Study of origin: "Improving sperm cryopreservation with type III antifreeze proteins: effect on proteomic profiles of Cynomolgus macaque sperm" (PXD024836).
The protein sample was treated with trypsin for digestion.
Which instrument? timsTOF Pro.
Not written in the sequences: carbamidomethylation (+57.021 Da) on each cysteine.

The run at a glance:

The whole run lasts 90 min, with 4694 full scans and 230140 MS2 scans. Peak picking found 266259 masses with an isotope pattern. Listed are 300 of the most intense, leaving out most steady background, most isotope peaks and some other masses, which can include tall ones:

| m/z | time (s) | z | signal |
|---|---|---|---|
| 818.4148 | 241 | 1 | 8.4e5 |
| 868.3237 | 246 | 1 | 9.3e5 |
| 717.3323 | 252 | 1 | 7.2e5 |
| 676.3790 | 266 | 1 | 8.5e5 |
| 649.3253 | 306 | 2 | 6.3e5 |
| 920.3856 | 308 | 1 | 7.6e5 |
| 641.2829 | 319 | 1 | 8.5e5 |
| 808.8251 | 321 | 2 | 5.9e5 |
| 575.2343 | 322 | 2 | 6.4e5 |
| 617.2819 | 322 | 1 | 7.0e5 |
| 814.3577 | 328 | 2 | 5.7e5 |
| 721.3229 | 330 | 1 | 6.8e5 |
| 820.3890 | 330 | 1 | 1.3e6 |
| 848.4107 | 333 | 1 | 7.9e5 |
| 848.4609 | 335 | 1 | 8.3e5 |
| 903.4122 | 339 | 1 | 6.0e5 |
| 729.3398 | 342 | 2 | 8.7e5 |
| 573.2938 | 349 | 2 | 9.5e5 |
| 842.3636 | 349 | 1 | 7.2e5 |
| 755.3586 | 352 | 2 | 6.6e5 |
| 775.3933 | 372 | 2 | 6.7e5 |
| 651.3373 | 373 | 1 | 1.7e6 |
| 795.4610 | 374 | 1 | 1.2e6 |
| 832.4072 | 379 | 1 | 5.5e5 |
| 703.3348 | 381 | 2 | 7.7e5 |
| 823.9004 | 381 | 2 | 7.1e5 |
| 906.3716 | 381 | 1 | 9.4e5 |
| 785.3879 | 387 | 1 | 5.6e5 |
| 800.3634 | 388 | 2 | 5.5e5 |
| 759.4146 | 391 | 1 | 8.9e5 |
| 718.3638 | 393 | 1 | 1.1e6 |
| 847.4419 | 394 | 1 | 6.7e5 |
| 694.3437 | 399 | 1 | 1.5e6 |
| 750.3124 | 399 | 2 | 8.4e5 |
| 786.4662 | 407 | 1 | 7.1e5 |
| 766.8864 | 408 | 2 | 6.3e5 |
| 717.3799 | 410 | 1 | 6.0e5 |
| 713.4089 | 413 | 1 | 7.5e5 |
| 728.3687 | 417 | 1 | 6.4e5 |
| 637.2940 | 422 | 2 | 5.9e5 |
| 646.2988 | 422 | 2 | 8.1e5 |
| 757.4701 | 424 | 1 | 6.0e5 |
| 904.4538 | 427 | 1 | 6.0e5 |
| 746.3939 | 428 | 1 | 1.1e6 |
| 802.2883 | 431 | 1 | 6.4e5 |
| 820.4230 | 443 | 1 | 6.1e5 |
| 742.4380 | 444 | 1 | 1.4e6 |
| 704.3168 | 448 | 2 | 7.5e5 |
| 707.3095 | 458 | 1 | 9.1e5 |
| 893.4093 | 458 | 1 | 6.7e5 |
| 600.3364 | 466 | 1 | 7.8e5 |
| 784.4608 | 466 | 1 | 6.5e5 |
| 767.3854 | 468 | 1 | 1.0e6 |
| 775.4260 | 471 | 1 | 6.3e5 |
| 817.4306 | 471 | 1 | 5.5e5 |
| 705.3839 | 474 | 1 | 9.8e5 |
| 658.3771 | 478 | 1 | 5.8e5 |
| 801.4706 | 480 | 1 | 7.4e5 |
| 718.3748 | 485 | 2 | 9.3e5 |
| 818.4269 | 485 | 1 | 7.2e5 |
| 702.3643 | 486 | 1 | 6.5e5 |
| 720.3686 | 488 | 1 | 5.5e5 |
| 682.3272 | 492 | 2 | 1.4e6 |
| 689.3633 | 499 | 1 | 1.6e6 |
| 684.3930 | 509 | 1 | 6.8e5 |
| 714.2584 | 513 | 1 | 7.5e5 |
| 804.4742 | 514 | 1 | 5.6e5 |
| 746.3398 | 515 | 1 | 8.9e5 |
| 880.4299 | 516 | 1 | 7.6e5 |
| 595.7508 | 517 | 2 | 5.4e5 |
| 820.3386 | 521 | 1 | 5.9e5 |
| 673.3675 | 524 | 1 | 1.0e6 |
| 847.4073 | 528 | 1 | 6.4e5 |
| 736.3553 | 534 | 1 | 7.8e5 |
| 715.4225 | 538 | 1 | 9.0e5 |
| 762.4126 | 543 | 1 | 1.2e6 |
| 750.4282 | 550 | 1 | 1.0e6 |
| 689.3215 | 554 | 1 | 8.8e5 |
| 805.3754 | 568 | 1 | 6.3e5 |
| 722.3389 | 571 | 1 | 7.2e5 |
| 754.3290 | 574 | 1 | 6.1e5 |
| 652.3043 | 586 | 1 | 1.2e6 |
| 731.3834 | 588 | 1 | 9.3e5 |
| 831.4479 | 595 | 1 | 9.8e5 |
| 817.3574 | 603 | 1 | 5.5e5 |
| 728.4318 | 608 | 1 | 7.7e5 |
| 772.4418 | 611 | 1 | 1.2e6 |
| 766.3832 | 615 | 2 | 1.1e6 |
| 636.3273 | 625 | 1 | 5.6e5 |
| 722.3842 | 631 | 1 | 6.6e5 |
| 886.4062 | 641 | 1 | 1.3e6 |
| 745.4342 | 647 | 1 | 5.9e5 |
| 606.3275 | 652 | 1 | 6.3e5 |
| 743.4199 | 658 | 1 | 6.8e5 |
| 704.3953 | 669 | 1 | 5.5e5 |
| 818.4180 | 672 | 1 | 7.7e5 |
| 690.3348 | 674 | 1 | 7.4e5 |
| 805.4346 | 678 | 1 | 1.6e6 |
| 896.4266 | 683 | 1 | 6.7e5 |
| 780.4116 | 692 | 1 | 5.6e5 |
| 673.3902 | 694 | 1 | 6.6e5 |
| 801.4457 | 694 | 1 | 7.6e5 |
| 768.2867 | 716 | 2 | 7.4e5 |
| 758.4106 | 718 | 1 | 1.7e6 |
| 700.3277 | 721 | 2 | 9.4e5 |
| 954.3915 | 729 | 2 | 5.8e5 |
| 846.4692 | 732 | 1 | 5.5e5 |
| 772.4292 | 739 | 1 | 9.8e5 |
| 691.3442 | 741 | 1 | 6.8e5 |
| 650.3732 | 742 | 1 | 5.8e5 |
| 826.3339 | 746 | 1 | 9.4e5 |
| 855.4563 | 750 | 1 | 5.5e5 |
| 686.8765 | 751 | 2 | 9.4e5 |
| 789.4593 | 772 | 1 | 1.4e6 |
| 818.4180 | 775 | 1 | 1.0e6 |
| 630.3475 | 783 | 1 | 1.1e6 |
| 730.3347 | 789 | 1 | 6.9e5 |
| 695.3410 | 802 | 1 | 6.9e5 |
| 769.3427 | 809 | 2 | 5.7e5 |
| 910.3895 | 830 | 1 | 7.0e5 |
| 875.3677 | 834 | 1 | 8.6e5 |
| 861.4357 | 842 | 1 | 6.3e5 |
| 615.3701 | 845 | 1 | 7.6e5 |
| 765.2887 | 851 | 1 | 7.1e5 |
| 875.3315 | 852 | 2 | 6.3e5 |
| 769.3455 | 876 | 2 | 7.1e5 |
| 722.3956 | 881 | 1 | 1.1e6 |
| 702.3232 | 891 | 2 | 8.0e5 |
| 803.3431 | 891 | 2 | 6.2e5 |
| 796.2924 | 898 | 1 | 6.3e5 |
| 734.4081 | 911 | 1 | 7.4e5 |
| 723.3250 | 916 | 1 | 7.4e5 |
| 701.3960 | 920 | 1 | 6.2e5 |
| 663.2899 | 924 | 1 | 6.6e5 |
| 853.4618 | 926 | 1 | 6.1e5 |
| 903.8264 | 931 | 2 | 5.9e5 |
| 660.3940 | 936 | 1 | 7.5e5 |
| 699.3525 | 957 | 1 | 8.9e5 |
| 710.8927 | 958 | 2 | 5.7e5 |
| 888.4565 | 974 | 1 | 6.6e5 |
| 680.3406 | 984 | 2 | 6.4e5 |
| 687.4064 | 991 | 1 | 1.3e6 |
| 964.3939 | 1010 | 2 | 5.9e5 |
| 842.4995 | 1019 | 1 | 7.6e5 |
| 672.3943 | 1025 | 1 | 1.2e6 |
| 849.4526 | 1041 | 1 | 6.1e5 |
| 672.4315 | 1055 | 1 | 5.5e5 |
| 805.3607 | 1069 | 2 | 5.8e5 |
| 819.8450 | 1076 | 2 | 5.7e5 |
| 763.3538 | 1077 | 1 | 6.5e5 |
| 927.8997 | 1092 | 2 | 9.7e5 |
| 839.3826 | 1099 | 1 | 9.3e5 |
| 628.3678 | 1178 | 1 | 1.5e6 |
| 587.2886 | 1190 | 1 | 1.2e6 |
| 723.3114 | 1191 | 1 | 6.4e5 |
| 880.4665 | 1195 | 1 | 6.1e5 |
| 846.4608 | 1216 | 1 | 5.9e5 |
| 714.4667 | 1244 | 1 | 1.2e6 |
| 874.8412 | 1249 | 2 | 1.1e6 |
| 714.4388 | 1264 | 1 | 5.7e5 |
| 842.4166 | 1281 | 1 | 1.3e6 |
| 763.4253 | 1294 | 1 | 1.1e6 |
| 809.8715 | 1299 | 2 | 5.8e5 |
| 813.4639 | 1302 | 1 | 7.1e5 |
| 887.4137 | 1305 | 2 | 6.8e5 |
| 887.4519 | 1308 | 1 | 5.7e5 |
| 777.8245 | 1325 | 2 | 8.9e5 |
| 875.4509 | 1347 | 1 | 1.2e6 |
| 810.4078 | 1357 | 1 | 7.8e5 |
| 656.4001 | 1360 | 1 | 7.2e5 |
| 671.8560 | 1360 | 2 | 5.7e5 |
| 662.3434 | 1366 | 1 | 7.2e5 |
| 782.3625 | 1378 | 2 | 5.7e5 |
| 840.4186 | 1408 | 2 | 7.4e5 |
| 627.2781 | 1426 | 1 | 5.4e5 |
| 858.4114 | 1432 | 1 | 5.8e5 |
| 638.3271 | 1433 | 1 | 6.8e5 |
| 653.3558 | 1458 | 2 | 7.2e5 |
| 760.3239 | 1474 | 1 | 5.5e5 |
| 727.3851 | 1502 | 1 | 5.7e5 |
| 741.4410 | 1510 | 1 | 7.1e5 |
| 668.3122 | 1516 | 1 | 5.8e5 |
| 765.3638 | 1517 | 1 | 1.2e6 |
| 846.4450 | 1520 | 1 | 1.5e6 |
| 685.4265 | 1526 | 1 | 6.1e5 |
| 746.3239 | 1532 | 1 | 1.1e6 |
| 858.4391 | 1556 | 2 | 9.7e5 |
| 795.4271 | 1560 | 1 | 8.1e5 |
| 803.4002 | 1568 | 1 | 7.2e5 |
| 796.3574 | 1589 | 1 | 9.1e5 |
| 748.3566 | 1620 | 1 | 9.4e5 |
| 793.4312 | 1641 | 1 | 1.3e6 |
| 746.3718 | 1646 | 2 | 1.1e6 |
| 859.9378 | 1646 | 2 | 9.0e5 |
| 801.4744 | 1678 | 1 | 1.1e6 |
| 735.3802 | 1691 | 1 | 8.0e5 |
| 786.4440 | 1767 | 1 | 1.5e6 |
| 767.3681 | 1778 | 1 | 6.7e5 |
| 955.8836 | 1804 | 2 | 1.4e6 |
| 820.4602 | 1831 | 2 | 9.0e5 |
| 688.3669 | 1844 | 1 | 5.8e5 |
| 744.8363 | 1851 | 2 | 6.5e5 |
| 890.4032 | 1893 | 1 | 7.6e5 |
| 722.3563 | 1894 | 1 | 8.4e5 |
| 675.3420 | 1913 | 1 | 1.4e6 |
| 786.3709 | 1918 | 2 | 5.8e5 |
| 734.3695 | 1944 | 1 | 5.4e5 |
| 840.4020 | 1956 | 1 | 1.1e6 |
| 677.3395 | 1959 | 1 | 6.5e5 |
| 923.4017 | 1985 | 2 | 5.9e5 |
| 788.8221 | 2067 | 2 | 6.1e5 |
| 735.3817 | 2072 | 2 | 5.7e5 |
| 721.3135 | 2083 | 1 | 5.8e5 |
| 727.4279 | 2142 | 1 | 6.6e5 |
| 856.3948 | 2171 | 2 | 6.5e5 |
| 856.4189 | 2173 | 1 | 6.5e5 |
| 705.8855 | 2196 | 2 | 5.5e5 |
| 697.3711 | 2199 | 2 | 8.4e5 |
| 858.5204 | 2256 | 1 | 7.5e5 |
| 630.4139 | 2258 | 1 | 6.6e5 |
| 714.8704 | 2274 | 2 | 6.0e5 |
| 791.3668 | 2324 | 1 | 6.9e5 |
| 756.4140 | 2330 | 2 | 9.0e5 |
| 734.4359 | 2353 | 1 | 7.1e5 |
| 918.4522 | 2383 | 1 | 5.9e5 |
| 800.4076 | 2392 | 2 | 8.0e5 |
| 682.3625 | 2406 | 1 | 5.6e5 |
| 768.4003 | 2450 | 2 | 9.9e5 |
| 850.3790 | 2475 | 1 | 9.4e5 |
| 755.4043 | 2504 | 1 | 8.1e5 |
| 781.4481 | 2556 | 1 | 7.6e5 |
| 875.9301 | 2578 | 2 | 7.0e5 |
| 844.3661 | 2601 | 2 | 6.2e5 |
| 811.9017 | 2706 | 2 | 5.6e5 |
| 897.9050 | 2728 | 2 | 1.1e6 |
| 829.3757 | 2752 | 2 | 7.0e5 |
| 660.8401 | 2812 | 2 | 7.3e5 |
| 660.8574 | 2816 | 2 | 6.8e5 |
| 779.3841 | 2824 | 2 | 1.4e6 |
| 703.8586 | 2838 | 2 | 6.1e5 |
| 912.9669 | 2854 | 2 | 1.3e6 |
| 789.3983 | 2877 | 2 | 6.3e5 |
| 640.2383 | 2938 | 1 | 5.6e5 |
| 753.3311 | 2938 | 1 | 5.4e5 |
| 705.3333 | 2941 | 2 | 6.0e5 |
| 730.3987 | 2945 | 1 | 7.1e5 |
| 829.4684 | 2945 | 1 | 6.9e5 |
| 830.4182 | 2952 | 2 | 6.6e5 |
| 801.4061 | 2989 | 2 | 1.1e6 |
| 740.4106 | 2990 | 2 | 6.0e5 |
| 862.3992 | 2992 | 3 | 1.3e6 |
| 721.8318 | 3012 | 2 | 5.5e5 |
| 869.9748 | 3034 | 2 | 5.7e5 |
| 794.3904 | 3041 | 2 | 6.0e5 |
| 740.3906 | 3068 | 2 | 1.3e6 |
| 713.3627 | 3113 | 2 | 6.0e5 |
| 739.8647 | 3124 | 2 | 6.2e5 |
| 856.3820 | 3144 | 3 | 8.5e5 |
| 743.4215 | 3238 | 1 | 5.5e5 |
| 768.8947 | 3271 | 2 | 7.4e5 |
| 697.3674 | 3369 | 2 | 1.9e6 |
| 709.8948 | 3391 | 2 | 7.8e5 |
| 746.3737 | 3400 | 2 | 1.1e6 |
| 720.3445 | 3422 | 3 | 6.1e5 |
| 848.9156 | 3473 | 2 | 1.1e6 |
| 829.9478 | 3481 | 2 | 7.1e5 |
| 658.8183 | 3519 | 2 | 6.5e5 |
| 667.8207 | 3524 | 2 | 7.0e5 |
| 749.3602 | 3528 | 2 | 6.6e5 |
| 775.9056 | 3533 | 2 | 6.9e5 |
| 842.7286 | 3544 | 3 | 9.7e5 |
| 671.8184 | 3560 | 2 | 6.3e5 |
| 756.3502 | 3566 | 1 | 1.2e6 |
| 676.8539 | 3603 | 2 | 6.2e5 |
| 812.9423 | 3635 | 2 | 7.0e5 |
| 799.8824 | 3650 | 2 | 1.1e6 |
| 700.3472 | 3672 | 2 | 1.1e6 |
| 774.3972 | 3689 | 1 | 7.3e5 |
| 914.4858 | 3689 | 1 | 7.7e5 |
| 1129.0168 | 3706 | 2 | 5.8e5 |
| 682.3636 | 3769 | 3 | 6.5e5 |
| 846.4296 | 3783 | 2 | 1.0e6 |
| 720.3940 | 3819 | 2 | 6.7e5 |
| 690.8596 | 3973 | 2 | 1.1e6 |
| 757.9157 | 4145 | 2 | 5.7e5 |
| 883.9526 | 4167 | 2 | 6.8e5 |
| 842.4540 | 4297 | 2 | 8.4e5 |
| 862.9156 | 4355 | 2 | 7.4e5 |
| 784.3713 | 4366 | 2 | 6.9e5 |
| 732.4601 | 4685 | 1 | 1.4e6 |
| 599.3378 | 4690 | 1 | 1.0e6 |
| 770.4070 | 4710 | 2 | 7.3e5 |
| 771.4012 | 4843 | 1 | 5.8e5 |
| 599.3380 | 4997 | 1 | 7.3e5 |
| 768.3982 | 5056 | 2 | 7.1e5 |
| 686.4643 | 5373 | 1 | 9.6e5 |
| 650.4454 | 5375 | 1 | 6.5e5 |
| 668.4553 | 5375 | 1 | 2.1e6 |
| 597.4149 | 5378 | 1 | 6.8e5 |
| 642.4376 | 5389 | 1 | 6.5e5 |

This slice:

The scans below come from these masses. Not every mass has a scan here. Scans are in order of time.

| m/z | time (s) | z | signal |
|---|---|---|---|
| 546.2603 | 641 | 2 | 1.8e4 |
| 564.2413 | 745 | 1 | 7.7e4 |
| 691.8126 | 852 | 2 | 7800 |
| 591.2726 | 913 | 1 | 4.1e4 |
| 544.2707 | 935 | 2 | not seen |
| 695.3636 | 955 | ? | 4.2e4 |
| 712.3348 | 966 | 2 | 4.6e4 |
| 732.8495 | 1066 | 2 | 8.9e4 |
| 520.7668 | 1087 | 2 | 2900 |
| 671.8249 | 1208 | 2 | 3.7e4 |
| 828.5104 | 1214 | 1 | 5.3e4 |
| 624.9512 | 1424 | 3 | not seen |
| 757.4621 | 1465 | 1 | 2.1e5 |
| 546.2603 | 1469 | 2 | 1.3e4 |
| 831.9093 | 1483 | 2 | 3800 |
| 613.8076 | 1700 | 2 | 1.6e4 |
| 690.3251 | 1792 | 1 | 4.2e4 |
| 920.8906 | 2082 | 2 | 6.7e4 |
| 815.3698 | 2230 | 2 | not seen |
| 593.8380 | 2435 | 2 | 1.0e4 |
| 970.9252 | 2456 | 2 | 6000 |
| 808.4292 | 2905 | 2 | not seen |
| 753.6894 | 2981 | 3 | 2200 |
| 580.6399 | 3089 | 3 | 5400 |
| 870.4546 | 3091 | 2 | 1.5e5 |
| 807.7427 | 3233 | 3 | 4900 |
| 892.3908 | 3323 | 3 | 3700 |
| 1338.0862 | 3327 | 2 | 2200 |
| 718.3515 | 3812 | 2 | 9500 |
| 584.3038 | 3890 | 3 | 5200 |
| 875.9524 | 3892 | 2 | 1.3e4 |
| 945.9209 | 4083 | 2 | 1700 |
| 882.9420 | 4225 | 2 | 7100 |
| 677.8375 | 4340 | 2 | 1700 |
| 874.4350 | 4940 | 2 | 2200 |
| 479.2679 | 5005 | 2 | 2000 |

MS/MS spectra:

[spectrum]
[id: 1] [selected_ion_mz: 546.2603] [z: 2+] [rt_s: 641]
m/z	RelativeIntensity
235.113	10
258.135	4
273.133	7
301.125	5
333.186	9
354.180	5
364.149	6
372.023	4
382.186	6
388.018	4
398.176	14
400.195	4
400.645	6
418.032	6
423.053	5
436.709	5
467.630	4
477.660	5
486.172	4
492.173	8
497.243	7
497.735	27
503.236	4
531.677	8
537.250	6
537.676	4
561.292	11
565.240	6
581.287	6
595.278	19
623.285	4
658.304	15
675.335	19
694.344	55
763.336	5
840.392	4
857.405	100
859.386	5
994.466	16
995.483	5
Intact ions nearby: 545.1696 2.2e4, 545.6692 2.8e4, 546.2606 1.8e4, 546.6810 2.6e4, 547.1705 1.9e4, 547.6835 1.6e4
Assignments:
595.278,y5+
694.344,y6+
857.405,y7+
994.466,y8+
497.735,y8++
235.113,b2+
398.176,b3+
497.243,b4+
840.392,y7-NH3+
537.250,parent-H2O++
273.133,internal HY-CO
301.125,internal HY
364.149,internal TFD
400.195,internal HYV
Top candidate: PHYVTFDGR (very high)

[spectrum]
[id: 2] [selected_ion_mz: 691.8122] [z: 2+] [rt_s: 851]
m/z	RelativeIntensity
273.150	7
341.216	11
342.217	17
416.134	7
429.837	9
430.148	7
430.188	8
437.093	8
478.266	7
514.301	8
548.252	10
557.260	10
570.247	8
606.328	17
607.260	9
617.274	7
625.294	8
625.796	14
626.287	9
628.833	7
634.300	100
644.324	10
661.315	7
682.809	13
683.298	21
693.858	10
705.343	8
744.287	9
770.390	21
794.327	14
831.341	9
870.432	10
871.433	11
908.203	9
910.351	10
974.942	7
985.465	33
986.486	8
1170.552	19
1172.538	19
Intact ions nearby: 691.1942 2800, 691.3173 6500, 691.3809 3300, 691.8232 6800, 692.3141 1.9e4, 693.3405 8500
Assignments:
341.216,y3+
478.266,y4+
606.328,y5+
870.432,y7+
985.465,y8+
557.260,y9++
1170.552,y10+
634.300,y11++
570.247,b10++
548.252,y9-H2O++
625.294,y11-H2O++
625.796,y11-NH3++
682.809,parent-H2O++
683.298,parent-NH3++
871.433,y7+ isotope
Top candidate: DPGQDTYQHPPK (very high)

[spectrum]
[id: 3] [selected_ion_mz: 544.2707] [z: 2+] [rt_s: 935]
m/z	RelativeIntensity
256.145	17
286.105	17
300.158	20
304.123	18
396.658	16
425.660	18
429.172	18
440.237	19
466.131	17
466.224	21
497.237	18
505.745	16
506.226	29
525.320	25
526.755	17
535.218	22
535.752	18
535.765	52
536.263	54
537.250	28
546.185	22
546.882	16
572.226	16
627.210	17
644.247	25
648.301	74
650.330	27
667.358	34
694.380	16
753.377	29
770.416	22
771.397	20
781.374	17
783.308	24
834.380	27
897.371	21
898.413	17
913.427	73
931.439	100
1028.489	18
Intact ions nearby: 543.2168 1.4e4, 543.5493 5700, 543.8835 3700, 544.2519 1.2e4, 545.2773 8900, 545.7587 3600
Assignments:
535.218,y4+
648.301,y5+
834.380,y6+
931.439,y7+
466.224,y7++
440.237,b3+
667.358,b5+
913.427,b7+
650.330,b5-NH3+
781.374,b6-NH3+
535.765,parent-NH3++
536.263,parent-NH3++ isotope
Top candidate: RPWLNMDR (very high)

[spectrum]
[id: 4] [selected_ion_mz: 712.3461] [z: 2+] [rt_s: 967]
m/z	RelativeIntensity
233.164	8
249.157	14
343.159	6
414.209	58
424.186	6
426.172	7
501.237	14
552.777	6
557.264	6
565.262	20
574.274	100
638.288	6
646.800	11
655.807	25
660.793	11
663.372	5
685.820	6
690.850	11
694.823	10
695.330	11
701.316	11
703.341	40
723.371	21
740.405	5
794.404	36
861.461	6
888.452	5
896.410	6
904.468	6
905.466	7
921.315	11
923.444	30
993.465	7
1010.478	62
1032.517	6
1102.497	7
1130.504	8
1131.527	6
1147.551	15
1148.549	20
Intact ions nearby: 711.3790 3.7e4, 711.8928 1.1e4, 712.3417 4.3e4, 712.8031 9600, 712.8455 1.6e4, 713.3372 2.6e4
Assignments:
723.371,y6+
794.404,y7+
923.444,y8+
1010.478,y9+
1147.551,y10+
574.274,y10++
655.807,y11++
414.209,b3+
501.237,b4+
701.316,b6+
1102.497,b10+
993.465,y9-NH3+
1130.504,y10-NH3+
565.262,y10-H2O++
646.800,y11-H2O++
249.157,a2+
703.341,parent-H2O++
1148.549,y10+ isotope
Top candidate: LYHSEASSINFR (very high)

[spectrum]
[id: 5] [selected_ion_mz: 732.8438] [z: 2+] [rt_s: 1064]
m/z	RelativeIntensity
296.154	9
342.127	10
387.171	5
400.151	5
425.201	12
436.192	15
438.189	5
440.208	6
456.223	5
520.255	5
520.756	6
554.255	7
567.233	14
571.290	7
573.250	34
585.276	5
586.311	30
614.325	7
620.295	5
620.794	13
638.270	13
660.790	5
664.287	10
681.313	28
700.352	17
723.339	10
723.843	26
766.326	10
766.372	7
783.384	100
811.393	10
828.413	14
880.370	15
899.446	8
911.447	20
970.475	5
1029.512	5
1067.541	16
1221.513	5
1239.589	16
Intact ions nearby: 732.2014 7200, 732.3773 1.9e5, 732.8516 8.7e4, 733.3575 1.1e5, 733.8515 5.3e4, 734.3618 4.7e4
Assignments: no assignments
Top candidate: no peptide assigned

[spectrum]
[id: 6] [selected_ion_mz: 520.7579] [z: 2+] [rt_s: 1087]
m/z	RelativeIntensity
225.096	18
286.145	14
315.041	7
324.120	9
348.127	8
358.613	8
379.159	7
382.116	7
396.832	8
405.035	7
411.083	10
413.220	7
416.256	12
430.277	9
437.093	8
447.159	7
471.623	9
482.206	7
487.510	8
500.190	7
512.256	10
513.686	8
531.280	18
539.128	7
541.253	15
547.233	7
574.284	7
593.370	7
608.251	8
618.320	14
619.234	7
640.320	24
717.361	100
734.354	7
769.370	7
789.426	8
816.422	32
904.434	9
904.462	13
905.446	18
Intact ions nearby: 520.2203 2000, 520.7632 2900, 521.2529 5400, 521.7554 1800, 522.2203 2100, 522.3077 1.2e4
Assignments:
416.256,y4+
531.280,y5+
717.361,y6+
816.422,y7+
225.096,b2+
286.145,y3-NH3+
Top candidate: SHVWDIAGR (high)

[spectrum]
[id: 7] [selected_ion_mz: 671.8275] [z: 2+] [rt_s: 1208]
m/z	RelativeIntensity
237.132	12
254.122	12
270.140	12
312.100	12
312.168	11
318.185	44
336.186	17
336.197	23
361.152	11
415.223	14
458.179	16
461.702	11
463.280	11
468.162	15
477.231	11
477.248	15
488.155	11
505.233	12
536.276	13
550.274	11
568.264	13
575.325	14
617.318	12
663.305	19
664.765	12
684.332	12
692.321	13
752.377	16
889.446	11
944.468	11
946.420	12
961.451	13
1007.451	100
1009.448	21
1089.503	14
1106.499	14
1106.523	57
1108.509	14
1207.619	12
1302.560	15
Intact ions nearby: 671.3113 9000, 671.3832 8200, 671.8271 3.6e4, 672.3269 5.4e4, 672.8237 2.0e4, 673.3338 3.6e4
Assignments:
1007.451,y9+
1106.523,y10+
237.132,b2+
336.197,b3+
415.223,y4-NH3+
1089.503,y10-NH3+
Top candidate: HVVPSMMEVSAR (low)

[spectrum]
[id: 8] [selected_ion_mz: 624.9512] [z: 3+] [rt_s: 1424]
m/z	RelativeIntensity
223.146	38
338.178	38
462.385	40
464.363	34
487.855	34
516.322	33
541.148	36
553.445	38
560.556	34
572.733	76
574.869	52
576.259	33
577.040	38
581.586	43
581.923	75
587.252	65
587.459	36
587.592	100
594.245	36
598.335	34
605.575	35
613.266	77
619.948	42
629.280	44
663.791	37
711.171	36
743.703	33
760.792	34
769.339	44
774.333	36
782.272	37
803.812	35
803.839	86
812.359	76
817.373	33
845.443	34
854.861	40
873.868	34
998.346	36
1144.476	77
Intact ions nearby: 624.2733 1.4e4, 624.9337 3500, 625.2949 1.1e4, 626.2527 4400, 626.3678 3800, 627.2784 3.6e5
Assignments:
1144.476,y9+
629.280,y10++
338.178,b3+
854.861,b14-H2O++
Top candidate: LHSFMLPCNHSLCEK (low)

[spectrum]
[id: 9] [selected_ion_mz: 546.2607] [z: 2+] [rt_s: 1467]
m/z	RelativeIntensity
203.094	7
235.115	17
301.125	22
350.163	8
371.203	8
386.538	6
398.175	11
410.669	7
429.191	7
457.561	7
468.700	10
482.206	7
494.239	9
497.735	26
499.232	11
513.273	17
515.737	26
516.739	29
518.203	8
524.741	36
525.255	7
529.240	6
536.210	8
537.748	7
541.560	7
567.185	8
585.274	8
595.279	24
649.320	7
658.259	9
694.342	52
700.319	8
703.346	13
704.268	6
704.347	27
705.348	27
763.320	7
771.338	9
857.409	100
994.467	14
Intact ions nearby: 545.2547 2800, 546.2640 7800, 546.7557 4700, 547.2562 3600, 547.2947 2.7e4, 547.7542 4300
Same precursor as scan 1, but 14 min later. Shared peaks include that scan's b2+, b3+, y5+, y6+, y7+, y8+ and y8++.
Assignments:
494.239,y4+
595.279,y5+
694.342,y6+
857.409,y7+
994.467,y8+
497.735,y8++
235.115,b2+
398.175,b3+
537.748,parent-NH3++
301.125,internal HY
Top candidate: PHYVTFDGR (very high)

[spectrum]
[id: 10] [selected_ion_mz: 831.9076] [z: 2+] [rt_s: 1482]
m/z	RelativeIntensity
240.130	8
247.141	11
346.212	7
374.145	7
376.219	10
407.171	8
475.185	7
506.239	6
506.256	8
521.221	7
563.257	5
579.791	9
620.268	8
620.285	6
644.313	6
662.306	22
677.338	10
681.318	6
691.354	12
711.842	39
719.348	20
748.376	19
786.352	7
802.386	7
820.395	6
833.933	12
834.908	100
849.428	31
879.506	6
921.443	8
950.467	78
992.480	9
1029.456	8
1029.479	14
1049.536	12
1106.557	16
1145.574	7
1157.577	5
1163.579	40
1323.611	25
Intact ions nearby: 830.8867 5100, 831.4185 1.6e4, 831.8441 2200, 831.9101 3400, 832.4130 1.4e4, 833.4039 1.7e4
Assignments:
506.239,y4+
1029.479,b9+
1157.577,b10+
Top candidate: LEFGEENLPKEETK (very low); else CSELKGRLGEAEGEK (very low)
More than one peptide fits the precursor and some of the fragments.

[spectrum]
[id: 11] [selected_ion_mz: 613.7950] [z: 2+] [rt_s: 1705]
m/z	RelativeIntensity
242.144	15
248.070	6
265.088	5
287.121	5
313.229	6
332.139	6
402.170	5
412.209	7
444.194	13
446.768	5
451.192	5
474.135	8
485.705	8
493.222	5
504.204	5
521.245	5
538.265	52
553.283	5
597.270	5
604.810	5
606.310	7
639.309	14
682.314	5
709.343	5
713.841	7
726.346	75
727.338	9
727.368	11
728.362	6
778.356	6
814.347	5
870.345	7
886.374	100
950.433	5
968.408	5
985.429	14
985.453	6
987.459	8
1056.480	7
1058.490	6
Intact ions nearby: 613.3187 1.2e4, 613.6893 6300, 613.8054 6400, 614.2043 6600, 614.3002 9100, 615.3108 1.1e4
Assignments:
538.265,y4+
639.309,y5+
726.346,y6+
886.374,y7+
985.453,y8+
493.222,y8++
1056.480,y9+
242.144,b3+
521.245,y4-NH3+
968.408,y8-NH3+
Top candidate: GLAVCSTPHER (very high)

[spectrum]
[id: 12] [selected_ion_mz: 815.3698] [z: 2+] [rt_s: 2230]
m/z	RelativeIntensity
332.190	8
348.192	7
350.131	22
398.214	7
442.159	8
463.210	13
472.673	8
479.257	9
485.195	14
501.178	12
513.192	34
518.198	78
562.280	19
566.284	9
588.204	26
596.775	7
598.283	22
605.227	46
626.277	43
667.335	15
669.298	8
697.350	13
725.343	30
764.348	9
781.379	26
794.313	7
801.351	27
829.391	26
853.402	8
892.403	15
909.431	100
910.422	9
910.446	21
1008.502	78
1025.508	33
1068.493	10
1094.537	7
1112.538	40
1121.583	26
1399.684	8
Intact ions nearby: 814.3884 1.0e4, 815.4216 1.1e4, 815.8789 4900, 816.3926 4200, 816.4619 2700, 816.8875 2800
Assignments:
518.198,y4+
605.227,y5+
801.351,y7+
398.214,b3+
829.391,b7+
1025.508,b9+
1112.538,b10+
588.204,y5-NH3+
1094.537,b10-H2O+
669.298,internal PVSPCQ
Top candidate: HFLGPYNPVSPCQN (high)

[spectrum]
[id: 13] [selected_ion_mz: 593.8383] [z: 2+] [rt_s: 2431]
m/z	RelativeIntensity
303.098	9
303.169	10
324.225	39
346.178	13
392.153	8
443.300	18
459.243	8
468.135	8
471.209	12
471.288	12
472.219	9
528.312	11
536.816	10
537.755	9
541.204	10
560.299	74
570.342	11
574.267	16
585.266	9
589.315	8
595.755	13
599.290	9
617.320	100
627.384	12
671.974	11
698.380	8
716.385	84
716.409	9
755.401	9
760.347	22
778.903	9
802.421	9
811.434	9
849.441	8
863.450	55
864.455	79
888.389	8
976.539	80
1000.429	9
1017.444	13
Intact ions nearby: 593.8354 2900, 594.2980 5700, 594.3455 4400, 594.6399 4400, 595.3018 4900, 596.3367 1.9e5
Assignments:
560.299,y6+
617.320,y7+
716.385,y8+
863.450,y9+
976.539,y10+
324.225,b3+
471.288,b4+
627.384,b6+
698.380,y8-H2O+
443.300,a4+
Top candidate: PILFVGPTGTGK (low); else PLLFVGPTGTGK (low)
Leucine and isoleucine cannot be told apart here.

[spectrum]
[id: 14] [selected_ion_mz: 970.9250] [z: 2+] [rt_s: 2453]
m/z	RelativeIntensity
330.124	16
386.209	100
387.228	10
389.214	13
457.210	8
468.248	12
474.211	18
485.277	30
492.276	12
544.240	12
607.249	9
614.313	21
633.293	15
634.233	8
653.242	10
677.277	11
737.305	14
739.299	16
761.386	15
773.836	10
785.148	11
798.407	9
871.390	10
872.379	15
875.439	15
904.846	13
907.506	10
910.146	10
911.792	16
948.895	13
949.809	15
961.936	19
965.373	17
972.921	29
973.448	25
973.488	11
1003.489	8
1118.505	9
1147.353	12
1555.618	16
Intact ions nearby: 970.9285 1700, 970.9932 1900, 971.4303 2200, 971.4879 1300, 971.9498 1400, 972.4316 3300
Assignments:
386.209,y3+
485.277,y4+
614.313,y5+
761.386,y6+
875.439,y7+
1003.489,y8+
1118.505,y9+
633.293,y10++
474.211,b5+
1555.618,b14+
468.248,y4-NH3+
961.936,parent-H2O++
Top candidate: EASSVSDFDQNFEVPNR (very high)

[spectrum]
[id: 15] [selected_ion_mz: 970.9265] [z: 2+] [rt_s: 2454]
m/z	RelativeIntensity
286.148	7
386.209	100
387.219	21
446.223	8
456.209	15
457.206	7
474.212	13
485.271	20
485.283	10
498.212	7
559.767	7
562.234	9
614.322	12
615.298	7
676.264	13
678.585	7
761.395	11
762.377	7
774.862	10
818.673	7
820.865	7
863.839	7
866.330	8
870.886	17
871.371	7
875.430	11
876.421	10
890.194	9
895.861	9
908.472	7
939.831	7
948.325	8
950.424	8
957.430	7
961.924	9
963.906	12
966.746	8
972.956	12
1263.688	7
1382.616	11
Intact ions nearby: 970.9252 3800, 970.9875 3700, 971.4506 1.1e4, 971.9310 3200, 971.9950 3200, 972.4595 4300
Same precursor as scan 14 and at about the same time. The peaks in common include scan 14's b5+, y3+, y4+, y5+, y6+ and y7+.
Assignments:
386.209,y3+
485.283,y4+
614.322,y5+
761.395,y6+
875.430,y7+
559.767,y9++
870.886,y15++
474.212,b5+
676.264,b7+
774.862,y13-H2O++
456.209,b5-H2O+
446.223,a5+
961.924,parent-H2O++
Top candidate: EASSVSDFDQNFEVPNR (very high)

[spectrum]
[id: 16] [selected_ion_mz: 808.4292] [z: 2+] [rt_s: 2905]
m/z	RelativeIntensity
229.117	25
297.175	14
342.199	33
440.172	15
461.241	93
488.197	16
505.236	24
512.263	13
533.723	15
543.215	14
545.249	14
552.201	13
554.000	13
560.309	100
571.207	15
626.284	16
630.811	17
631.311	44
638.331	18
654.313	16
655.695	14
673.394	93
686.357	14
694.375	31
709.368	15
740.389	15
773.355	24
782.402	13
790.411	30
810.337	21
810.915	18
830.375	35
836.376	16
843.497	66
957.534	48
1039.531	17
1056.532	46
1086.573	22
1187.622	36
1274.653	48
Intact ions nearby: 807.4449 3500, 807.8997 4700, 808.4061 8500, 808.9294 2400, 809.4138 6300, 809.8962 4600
Assignments:
461.241,y4+
560.309,y5+
673.394,y6+
843.497,y8+
957.534,y9+
1086.573,y10+
1187.622,y11+
1274.653,y12+
694.375,y13++
229.117,b2+
342.199,b3+
773.355,b7+
830.375,b8+
1056.532,b10+
512.263,b5-H2O+
1039.531,b10-NH3+
Top candidate: DLISTENGILVTQGR (very high)

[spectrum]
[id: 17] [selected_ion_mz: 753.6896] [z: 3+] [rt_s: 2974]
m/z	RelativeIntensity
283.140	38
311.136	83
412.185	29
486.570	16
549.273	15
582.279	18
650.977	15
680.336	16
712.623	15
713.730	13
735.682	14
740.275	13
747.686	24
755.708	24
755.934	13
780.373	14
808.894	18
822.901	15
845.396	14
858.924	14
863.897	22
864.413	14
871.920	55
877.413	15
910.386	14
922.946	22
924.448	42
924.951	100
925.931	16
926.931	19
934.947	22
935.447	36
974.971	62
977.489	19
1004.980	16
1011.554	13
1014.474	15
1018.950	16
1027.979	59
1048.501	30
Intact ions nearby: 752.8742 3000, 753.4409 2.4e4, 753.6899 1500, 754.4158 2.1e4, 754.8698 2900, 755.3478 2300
Assignments:
845.396,y7+
924.448,y16++
974.971,y17++
1048.501,y18++
311.136,b2+
412.185,b3+
934.947,b16++
1027.979,b17++
549.273,y9-H2O++
925.931,b16-H2O++
283.140,a2+
747.686,parent-H2O+++
935.447,b16++ isotope
Top candidate: YFTPAEVAQHNRPEDLWVS (high)

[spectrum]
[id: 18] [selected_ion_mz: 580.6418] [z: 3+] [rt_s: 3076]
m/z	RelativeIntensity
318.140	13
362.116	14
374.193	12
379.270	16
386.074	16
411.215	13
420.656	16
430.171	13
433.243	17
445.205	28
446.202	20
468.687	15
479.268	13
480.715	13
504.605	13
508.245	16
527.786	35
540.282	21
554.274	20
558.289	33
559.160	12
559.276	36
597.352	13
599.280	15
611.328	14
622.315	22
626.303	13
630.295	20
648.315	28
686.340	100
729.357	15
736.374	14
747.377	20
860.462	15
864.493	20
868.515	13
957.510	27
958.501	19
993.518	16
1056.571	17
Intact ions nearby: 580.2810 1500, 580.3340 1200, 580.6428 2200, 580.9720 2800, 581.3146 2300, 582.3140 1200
Assignments:
648.315,y6+
747.377,y7+
374.193,y7++
860.462,y8+
957.510,y9+
479.268,y9++
527.786,y10++
445.205,b4+
558.289,b5+
686.340,b6+
993.518,b9+
630.295,y6-H2O+
729.357,y7-H2O+
540.282,b5-H2O+
Top candidate: FPAEIQPPLVEEATAK (high)

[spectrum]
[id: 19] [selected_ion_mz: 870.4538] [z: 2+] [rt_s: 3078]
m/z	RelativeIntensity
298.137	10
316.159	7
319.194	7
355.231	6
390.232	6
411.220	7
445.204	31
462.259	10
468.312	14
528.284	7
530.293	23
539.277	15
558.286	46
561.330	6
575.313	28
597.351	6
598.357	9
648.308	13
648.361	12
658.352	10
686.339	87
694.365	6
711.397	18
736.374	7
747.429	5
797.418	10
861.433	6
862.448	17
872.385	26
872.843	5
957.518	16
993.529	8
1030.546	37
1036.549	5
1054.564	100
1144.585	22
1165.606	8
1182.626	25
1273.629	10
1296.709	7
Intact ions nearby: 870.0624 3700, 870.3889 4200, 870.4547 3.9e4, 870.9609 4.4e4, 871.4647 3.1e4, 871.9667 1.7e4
The same neutral mass as scan 18, at another charge and at about the same time. The peaks in common include scan 18's b4+, b5+, b6+, b9+, y6+ and y9+.
Assignments:
319.194,y3+
390.232,y4+
648.308,y6+
957.518,y9+
1054.564,y10+
1182.626,y11+
648.361,y12++
316.159,b3+
445.204,b4+
558.286,b5+
686.339,b6+
993.529,b9+
1036.549,y10-H2O+
1165.606,y11-NH3+
862.448,b8-H2O+
530.293,a5+
658.352,a6+
861.433,parent-H2O++
298.137,internal PAE
411.220,internal PAEI
539.277,internal PAEIQ
Top candidate: FPAEIQPPLVEEATAK (very high)

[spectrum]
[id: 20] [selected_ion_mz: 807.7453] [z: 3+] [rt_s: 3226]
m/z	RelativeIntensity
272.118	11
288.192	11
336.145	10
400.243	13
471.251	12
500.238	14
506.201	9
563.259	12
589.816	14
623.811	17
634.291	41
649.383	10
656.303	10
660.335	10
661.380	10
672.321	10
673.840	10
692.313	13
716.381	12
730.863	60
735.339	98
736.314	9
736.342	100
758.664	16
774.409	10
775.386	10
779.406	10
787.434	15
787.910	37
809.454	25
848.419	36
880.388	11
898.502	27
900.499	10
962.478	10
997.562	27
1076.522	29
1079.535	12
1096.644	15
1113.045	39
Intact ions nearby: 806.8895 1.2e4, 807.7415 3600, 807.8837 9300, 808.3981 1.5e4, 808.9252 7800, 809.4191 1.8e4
Assignments:
563.259,y4+
634.291,y5+
735.339,y6+
848.419,y7+
1076.522,y9+
673.840,y13++
1113.045,y22++
962.478,b10+
623.811,b14++
730.863,b16++
Top candidate: PVIAAVHGGCIGGGVDLITACDIR (high)

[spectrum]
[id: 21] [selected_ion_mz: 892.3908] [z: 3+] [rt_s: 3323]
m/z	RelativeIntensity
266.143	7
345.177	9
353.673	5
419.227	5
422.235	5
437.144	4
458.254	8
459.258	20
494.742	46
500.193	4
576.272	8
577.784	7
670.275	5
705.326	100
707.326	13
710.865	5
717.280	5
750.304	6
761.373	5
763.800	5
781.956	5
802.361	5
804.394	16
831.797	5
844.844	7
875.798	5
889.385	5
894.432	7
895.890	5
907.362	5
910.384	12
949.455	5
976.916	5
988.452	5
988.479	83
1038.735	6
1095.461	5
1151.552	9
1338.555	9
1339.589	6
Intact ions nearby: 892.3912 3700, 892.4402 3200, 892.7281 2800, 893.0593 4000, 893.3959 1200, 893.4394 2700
Assignments:
705.326,y6+
804.394,y7+
988.479,y9+
494.742,y9++
1151.552,y10+
576.272,y10++
345.177,b4+
458.254,b5+
910.384,b8+
1095.461,b10+
1338.555,b12+
Top candidate: GSSLIYCEANNEWYPSVPSCVSR (high)

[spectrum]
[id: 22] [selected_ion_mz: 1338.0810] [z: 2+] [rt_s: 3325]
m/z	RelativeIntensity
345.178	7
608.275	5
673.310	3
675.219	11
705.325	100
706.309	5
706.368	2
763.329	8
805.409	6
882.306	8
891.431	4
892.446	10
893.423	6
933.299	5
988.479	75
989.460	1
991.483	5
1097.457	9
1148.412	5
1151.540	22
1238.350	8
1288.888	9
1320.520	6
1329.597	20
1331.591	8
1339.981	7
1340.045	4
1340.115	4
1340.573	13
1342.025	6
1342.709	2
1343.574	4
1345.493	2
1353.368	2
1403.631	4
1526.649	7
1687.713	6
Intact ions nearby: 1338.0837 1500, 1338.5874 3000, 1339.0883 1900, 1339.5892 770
The same neutral mass as scan 21, in a different charge state and at about the same time. The peaks in common include that scan's b4+, y6+, y9+ and y10+.
Assignments:
608.275,y5+
705.325,y6+
891.431,y8+
988.479,y9+
1151.540,y10+
345.178,b4+
1687.713,b14+
763.329,b7-H2O+
1320.520,b12-H2O+
1329.597,parent-NH3++
Top candidate: GSSLIYCEANNEWYPSVPSCVSR (high)

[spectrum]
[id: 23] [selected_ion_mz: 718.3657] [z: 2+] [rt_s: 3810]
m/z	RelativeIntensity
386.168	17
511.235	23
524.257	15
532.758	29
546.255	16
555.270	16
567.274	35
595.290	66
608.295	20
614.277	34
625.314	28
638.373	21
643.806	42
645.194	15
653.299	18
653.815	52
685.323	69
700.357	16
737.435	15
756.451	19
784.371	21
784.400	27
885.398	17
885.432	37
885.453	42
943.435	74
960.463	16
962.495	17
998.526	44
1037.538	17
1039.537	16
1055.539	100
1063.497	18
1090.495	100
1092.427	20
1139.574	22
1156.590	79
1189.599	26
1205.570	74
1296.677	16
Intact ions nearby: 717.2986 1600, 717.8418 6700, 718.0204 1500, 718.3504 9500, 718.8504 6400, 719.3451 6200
Assignments: no assignments
Top candidate: unassigned

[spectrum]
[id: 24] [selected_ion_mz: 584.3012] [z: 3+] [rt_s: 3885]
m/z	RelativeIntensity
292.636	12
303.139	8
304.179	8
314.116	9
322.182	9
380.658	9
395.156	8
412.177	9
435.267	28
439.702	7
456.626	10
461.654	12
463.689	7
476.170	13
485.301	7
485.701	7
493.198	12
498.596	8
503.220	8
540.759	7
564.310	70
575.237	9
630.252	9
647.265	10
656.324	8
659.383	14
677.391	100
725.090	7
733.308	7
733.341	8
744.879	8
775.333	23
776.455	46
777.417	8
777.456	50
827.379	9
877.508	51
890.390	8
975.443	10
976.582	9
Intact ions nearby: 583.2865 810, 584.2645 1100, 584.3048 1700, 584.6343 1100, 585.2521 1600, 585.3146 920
Assignments:
322.182,y2+
435.267,y3+
564.310,y4+
677.391,y5+
776.455,y6+
877.508,y7+
976.582,y8+
476.170,b4+
647.265,b5+
775.333,b6+
975.443,b8+
659.383,y5-H2O+
630.252,b5-NH3+
Top candidate: MSQEK[Carbamyl]QVTVLELFR (high)

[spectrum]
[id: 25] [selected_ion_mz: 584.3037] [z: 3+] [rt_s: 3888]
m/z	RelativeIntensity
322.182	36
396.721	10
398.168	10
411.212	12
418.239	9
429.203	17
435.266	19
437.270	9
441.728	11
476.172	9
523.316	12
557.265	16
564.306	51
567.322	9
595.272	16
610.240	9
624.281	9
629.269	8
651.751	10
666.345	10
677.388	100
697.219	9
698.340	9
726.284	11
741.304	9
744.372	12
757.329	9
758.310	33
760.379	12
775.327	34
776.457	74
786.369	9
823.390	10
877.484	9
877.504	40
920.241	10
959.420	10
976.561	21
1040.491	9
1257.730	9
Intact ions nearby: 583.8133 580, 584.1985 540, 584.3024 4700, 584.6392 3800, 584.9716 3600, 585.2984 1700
Same precursor as scan 24 and at about the same time. The peaks in common include scan 24's b6+, y2+, y3+, y4+, y5+, y6+, y7+ and y8+.
Assignments:
322.182,y2+
435.266,y3+
564.306,y4+
677.388,y5+
776.457,y6+
877.504,y7+
976.561,y8+
476.172,b4+
775.327,b6+
418.239,y3-NH3+
1257.730,y10-H2O+
629.269,b5-H2O+
757.329,b6-H2O+
758.310,b6-NH3+
429.203,internal QEK[Carbamyl]
Top candidate: MSQEK[Carbamyl]QVTVLELFR (high)

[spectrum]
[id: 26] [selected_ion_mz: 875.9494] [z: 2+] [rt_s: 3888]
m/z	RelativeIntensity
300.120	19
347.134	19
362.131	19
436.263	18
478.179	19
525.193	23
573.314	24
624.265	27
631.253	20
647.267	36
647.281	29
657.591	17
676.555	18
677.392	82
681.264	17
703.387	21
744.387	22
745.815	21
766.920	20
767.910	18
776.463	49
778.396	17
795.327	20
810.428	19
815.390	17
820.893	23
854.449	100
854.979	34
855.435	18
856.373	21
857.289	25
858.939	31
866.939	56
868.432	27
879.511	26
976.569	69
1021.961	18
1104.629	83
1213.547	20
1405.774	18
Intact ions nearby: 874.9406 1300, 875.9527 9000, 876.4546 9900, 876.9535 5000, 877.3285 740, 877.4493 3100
The same neutral mass as scan 24, at another charge and at about the same time. Recurring here: that scan's y5+, y6+ and y8+.
Assignments:
677.392,y5+
776.463,y6+
976.569,y8+
1104.629,y9+
766.920,y12++
810.428,y13++
347.134,b3+
647.281,b5+
856.373,b7-H2O+
866.939,parent-H2O++
Top candidate: MSQEK[Carbamyl]QVTVLELFR (high)

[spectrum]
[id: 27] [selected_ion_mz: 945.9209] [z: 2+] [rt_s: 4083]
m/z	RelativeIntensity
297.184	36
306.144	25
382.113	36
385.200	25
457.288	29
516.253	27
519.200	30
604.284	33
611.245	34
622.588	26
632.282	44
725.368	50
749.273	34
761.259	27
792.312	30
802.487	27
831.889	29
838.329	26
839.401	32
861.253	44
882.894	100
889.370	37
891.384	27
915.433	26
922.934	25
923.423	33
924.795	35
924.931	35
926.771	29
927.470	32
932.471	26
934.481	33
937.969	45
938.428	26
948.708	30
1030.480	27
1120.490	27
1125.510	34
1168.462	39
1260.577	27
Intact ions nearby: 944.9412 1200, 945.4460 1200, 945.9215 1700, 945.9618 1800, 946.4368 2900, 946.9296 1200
Assignments:
839.401,y7+
889.370,y16++
632.282,b6+
Top candidate: LPGGCFFASDDSFAMIR (low)

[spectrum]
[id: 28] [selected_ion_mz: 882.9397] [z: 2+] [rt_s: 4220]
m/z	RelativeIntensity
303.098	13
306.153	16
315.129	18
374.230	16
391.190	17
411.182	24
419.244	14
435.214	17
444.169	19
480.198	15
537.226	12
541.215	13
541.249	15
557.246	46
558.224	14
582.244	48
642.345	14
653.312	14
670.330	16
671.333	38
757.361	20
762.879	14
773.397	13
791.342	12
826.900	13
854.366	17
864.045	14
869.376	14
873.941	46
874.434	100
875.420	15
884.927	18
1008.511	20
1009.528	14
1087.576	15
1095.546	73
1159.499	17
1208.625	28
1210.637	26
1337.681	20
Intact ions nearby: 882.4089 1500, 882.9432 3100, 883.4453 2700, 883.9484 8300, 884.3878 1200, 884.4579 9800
Assignments:
306.153,y2+
419.244,y3+
1008.511,y8+
1095.546,y9+
1208.625,y10+
1337.681,y11+
315.129,b3+
557.246,b5+
670.330,b6+
757.361,b7+
411.182,b4-NH3+
653.312,b6-NH3+
873.941,parent-H2O++
874.434,parent-NH3++
435.214,internal LSSF
Top candidate: QDALELSSFQNIIMR (high)

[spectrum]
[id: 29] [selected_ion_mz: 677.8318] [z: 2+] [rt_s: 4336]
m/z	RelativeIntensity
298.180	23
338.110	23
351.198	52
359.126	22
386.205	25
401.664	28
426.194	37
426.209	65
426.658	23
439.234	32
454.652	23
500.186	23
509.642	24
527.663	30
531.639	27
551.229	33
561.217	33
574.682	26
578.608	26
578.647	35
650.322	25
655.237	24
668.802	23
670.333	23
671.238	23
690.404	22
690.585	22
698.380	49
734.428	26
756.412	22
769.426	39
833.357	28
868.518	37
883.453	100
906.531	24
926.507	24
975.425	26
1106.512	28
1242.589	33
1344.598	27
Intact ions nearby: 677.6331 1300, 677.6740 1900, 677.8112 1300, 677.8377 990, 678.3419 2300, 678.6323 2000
Assignments:
351.198,y3+
698.380,y6+
769.426,y7+
883.453,y8+
Top candidate: LDGWNAIFSFGK (moderate)

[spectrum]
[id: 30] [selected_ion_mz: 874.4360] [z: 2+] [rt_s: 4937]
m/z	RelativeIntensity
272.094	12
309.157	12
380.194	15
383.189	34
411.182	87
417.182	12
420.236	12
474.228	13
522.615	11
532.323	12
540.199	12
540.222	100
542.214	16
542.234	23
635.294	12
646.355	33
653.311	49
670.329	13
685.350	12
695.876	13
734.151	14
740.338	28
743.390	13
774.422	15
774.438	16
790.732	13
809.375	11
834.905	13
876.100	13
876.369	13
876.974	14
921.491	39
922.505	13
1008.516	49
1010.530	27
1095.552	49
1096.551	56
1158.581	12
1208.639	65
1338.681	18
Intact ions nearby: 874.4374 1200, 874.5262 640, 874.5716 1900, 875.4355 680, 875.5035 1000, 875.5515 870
Against scan 28, this peptide measures about 17.01 Da lighter. The peaks in common include scan 28's y8+, y9+ and y10+. Moved by the same mass: that scan's b6+ to 653.311, b7+ to 740.338.
Assignments:
532.323,y4+
646.355,y5+
774.422,y6+
921.491,y7+
1008.516,y8+
1095.552,y9+
1208.639,y10+
411.182,b4+
540.222,b5+
653.311,b6+
740.338,b7+
635.294,b6-H2O+
809.375,b8-H2O+
383.189,a4+
1096.551,y9+ isotope
Top candidate: [Gln->pyro-Glu]-QDALELSSFQNIIMR (high)

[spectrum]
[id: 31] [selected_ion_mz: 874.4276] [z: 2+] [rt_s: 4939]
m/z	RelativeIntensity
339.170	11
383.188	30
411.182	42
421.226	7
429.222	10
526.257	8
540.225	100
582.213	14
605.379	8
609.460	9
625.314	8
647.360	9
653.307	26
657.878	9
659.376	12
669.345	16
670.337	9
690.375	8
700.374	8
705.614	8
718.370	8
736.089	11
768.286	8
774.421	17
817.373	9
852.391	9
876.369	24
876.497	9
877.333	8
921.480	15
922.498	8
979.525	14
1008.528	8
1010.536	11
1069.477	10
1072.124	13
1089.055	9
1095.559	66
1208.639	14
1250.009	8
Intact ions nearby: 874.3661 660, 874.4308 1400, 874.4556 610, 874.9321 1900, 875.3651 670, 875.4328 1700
Same precursor as scan 30 and at about the same time. Recurring here: scan 30's b4+, b5+, b6+, y6+, y7+, y8+, y9+ and y10+.
Assignments:
774.421,y6+
921.480,y7+
1008.528,y8+
1095.559,y9+
1208.639,y10+
669.345,y11++
411.182,b4+
540.225,b5+
653.307,b6+
383.188,a4+
625.314,a6+
Top candidate: [Gln->pyro-Glu]-QDALELSSFQNIIMR (high)

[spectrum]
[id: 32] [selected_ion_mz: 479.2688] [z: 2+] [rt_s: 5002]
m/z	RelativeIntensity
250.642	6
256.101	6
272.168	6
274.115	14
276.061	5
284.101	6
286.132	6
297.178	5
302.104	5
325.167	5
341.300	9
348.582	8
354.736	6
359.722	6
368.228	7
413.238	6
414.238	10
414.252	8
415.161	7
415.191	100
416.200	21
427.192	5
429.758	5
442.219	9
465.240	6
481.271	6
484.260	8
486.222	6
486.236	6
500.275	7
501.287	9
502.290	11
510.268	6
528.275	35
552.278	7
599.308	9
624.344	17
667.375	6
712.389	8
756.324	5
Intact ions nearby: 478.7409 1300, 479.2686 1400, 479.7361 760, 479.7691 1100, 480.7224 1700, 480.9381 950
Assignments: no assignments
Top candidate: unassigned

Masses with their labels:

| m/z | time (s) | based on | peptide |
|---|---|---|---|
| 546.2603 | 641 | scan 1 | PHYVTFDGR |
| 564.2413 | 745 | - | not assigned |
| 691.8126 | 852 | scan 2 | DPGQDTYQHPPK |
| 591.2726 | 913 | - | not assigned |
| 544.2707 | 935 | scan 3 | RPWLNMDR |
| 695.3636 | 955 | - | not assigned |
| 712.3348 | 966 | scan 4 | LYHSEASSINFR |
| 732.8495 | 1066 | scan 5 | not assigned |
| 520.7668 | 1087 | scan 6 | SHVWDIAGR |
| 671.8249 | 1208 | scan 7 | HVVPSMMEVSAR (uncertain) |
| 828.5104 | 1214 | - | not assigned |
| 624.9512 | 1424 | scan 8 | LHSFMLPCNHSLCEK (uncertain) |
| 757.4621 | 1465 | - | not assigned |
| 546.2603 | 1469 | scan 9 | PHYVTFDGR |
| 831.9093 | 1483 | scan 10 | LEFGEENLPKEETK (only a guess) |
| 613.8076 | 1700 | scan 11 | GLAVCSTPHER |
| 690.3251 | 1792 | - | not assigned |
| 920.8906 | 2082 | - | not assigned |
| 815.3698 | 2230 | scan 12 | HFLGPYNPVSPCQN |
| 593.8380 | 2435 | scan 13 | PILFVGPTGTGK (I or L uncertain) |
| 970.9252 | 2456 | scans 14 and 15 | EASSVSDFDQNFEVPNR |
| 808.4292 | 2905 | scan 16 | DLISTENGILVTQGR |
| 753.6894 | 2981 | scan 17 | YFTPAEVAQHNRPEDLWVS |
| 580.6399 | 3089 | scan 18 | FPAEIQPPLVEEATAK |
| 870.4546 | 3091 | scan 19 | FPAEIQPPLVEEATAK |
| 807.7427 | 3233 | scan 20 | PVIAAVHGGCIGGGVDLITACDIR |
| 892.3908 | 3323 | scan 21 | GSSLIYCEANNEWYPSVPSCVSR |
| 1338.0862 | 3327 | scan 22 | GSSLIYCEANNEWYPSVPSCVSR |
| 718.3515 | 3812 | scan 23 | not assigned |
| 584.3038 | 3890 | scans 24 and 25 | MSQEK[Carbamyl]QVTVLELFR |
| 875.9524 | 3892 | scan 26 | MSQEK[Carbamyl]QVTVLELFR |
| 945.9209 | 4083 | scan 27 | LPGGCFFASDDSFAMIR (only a guess) |
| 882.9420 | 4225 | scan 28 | QDALELSSFQNIIMR |
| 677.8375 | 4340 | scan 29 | LDGWNAIFSFGK (uncertain) |
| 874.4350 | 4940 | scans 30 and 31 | [Gln->pyro-Glu]-QDALELSSFQNIIMR |
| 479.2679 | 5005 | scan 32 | not assigned |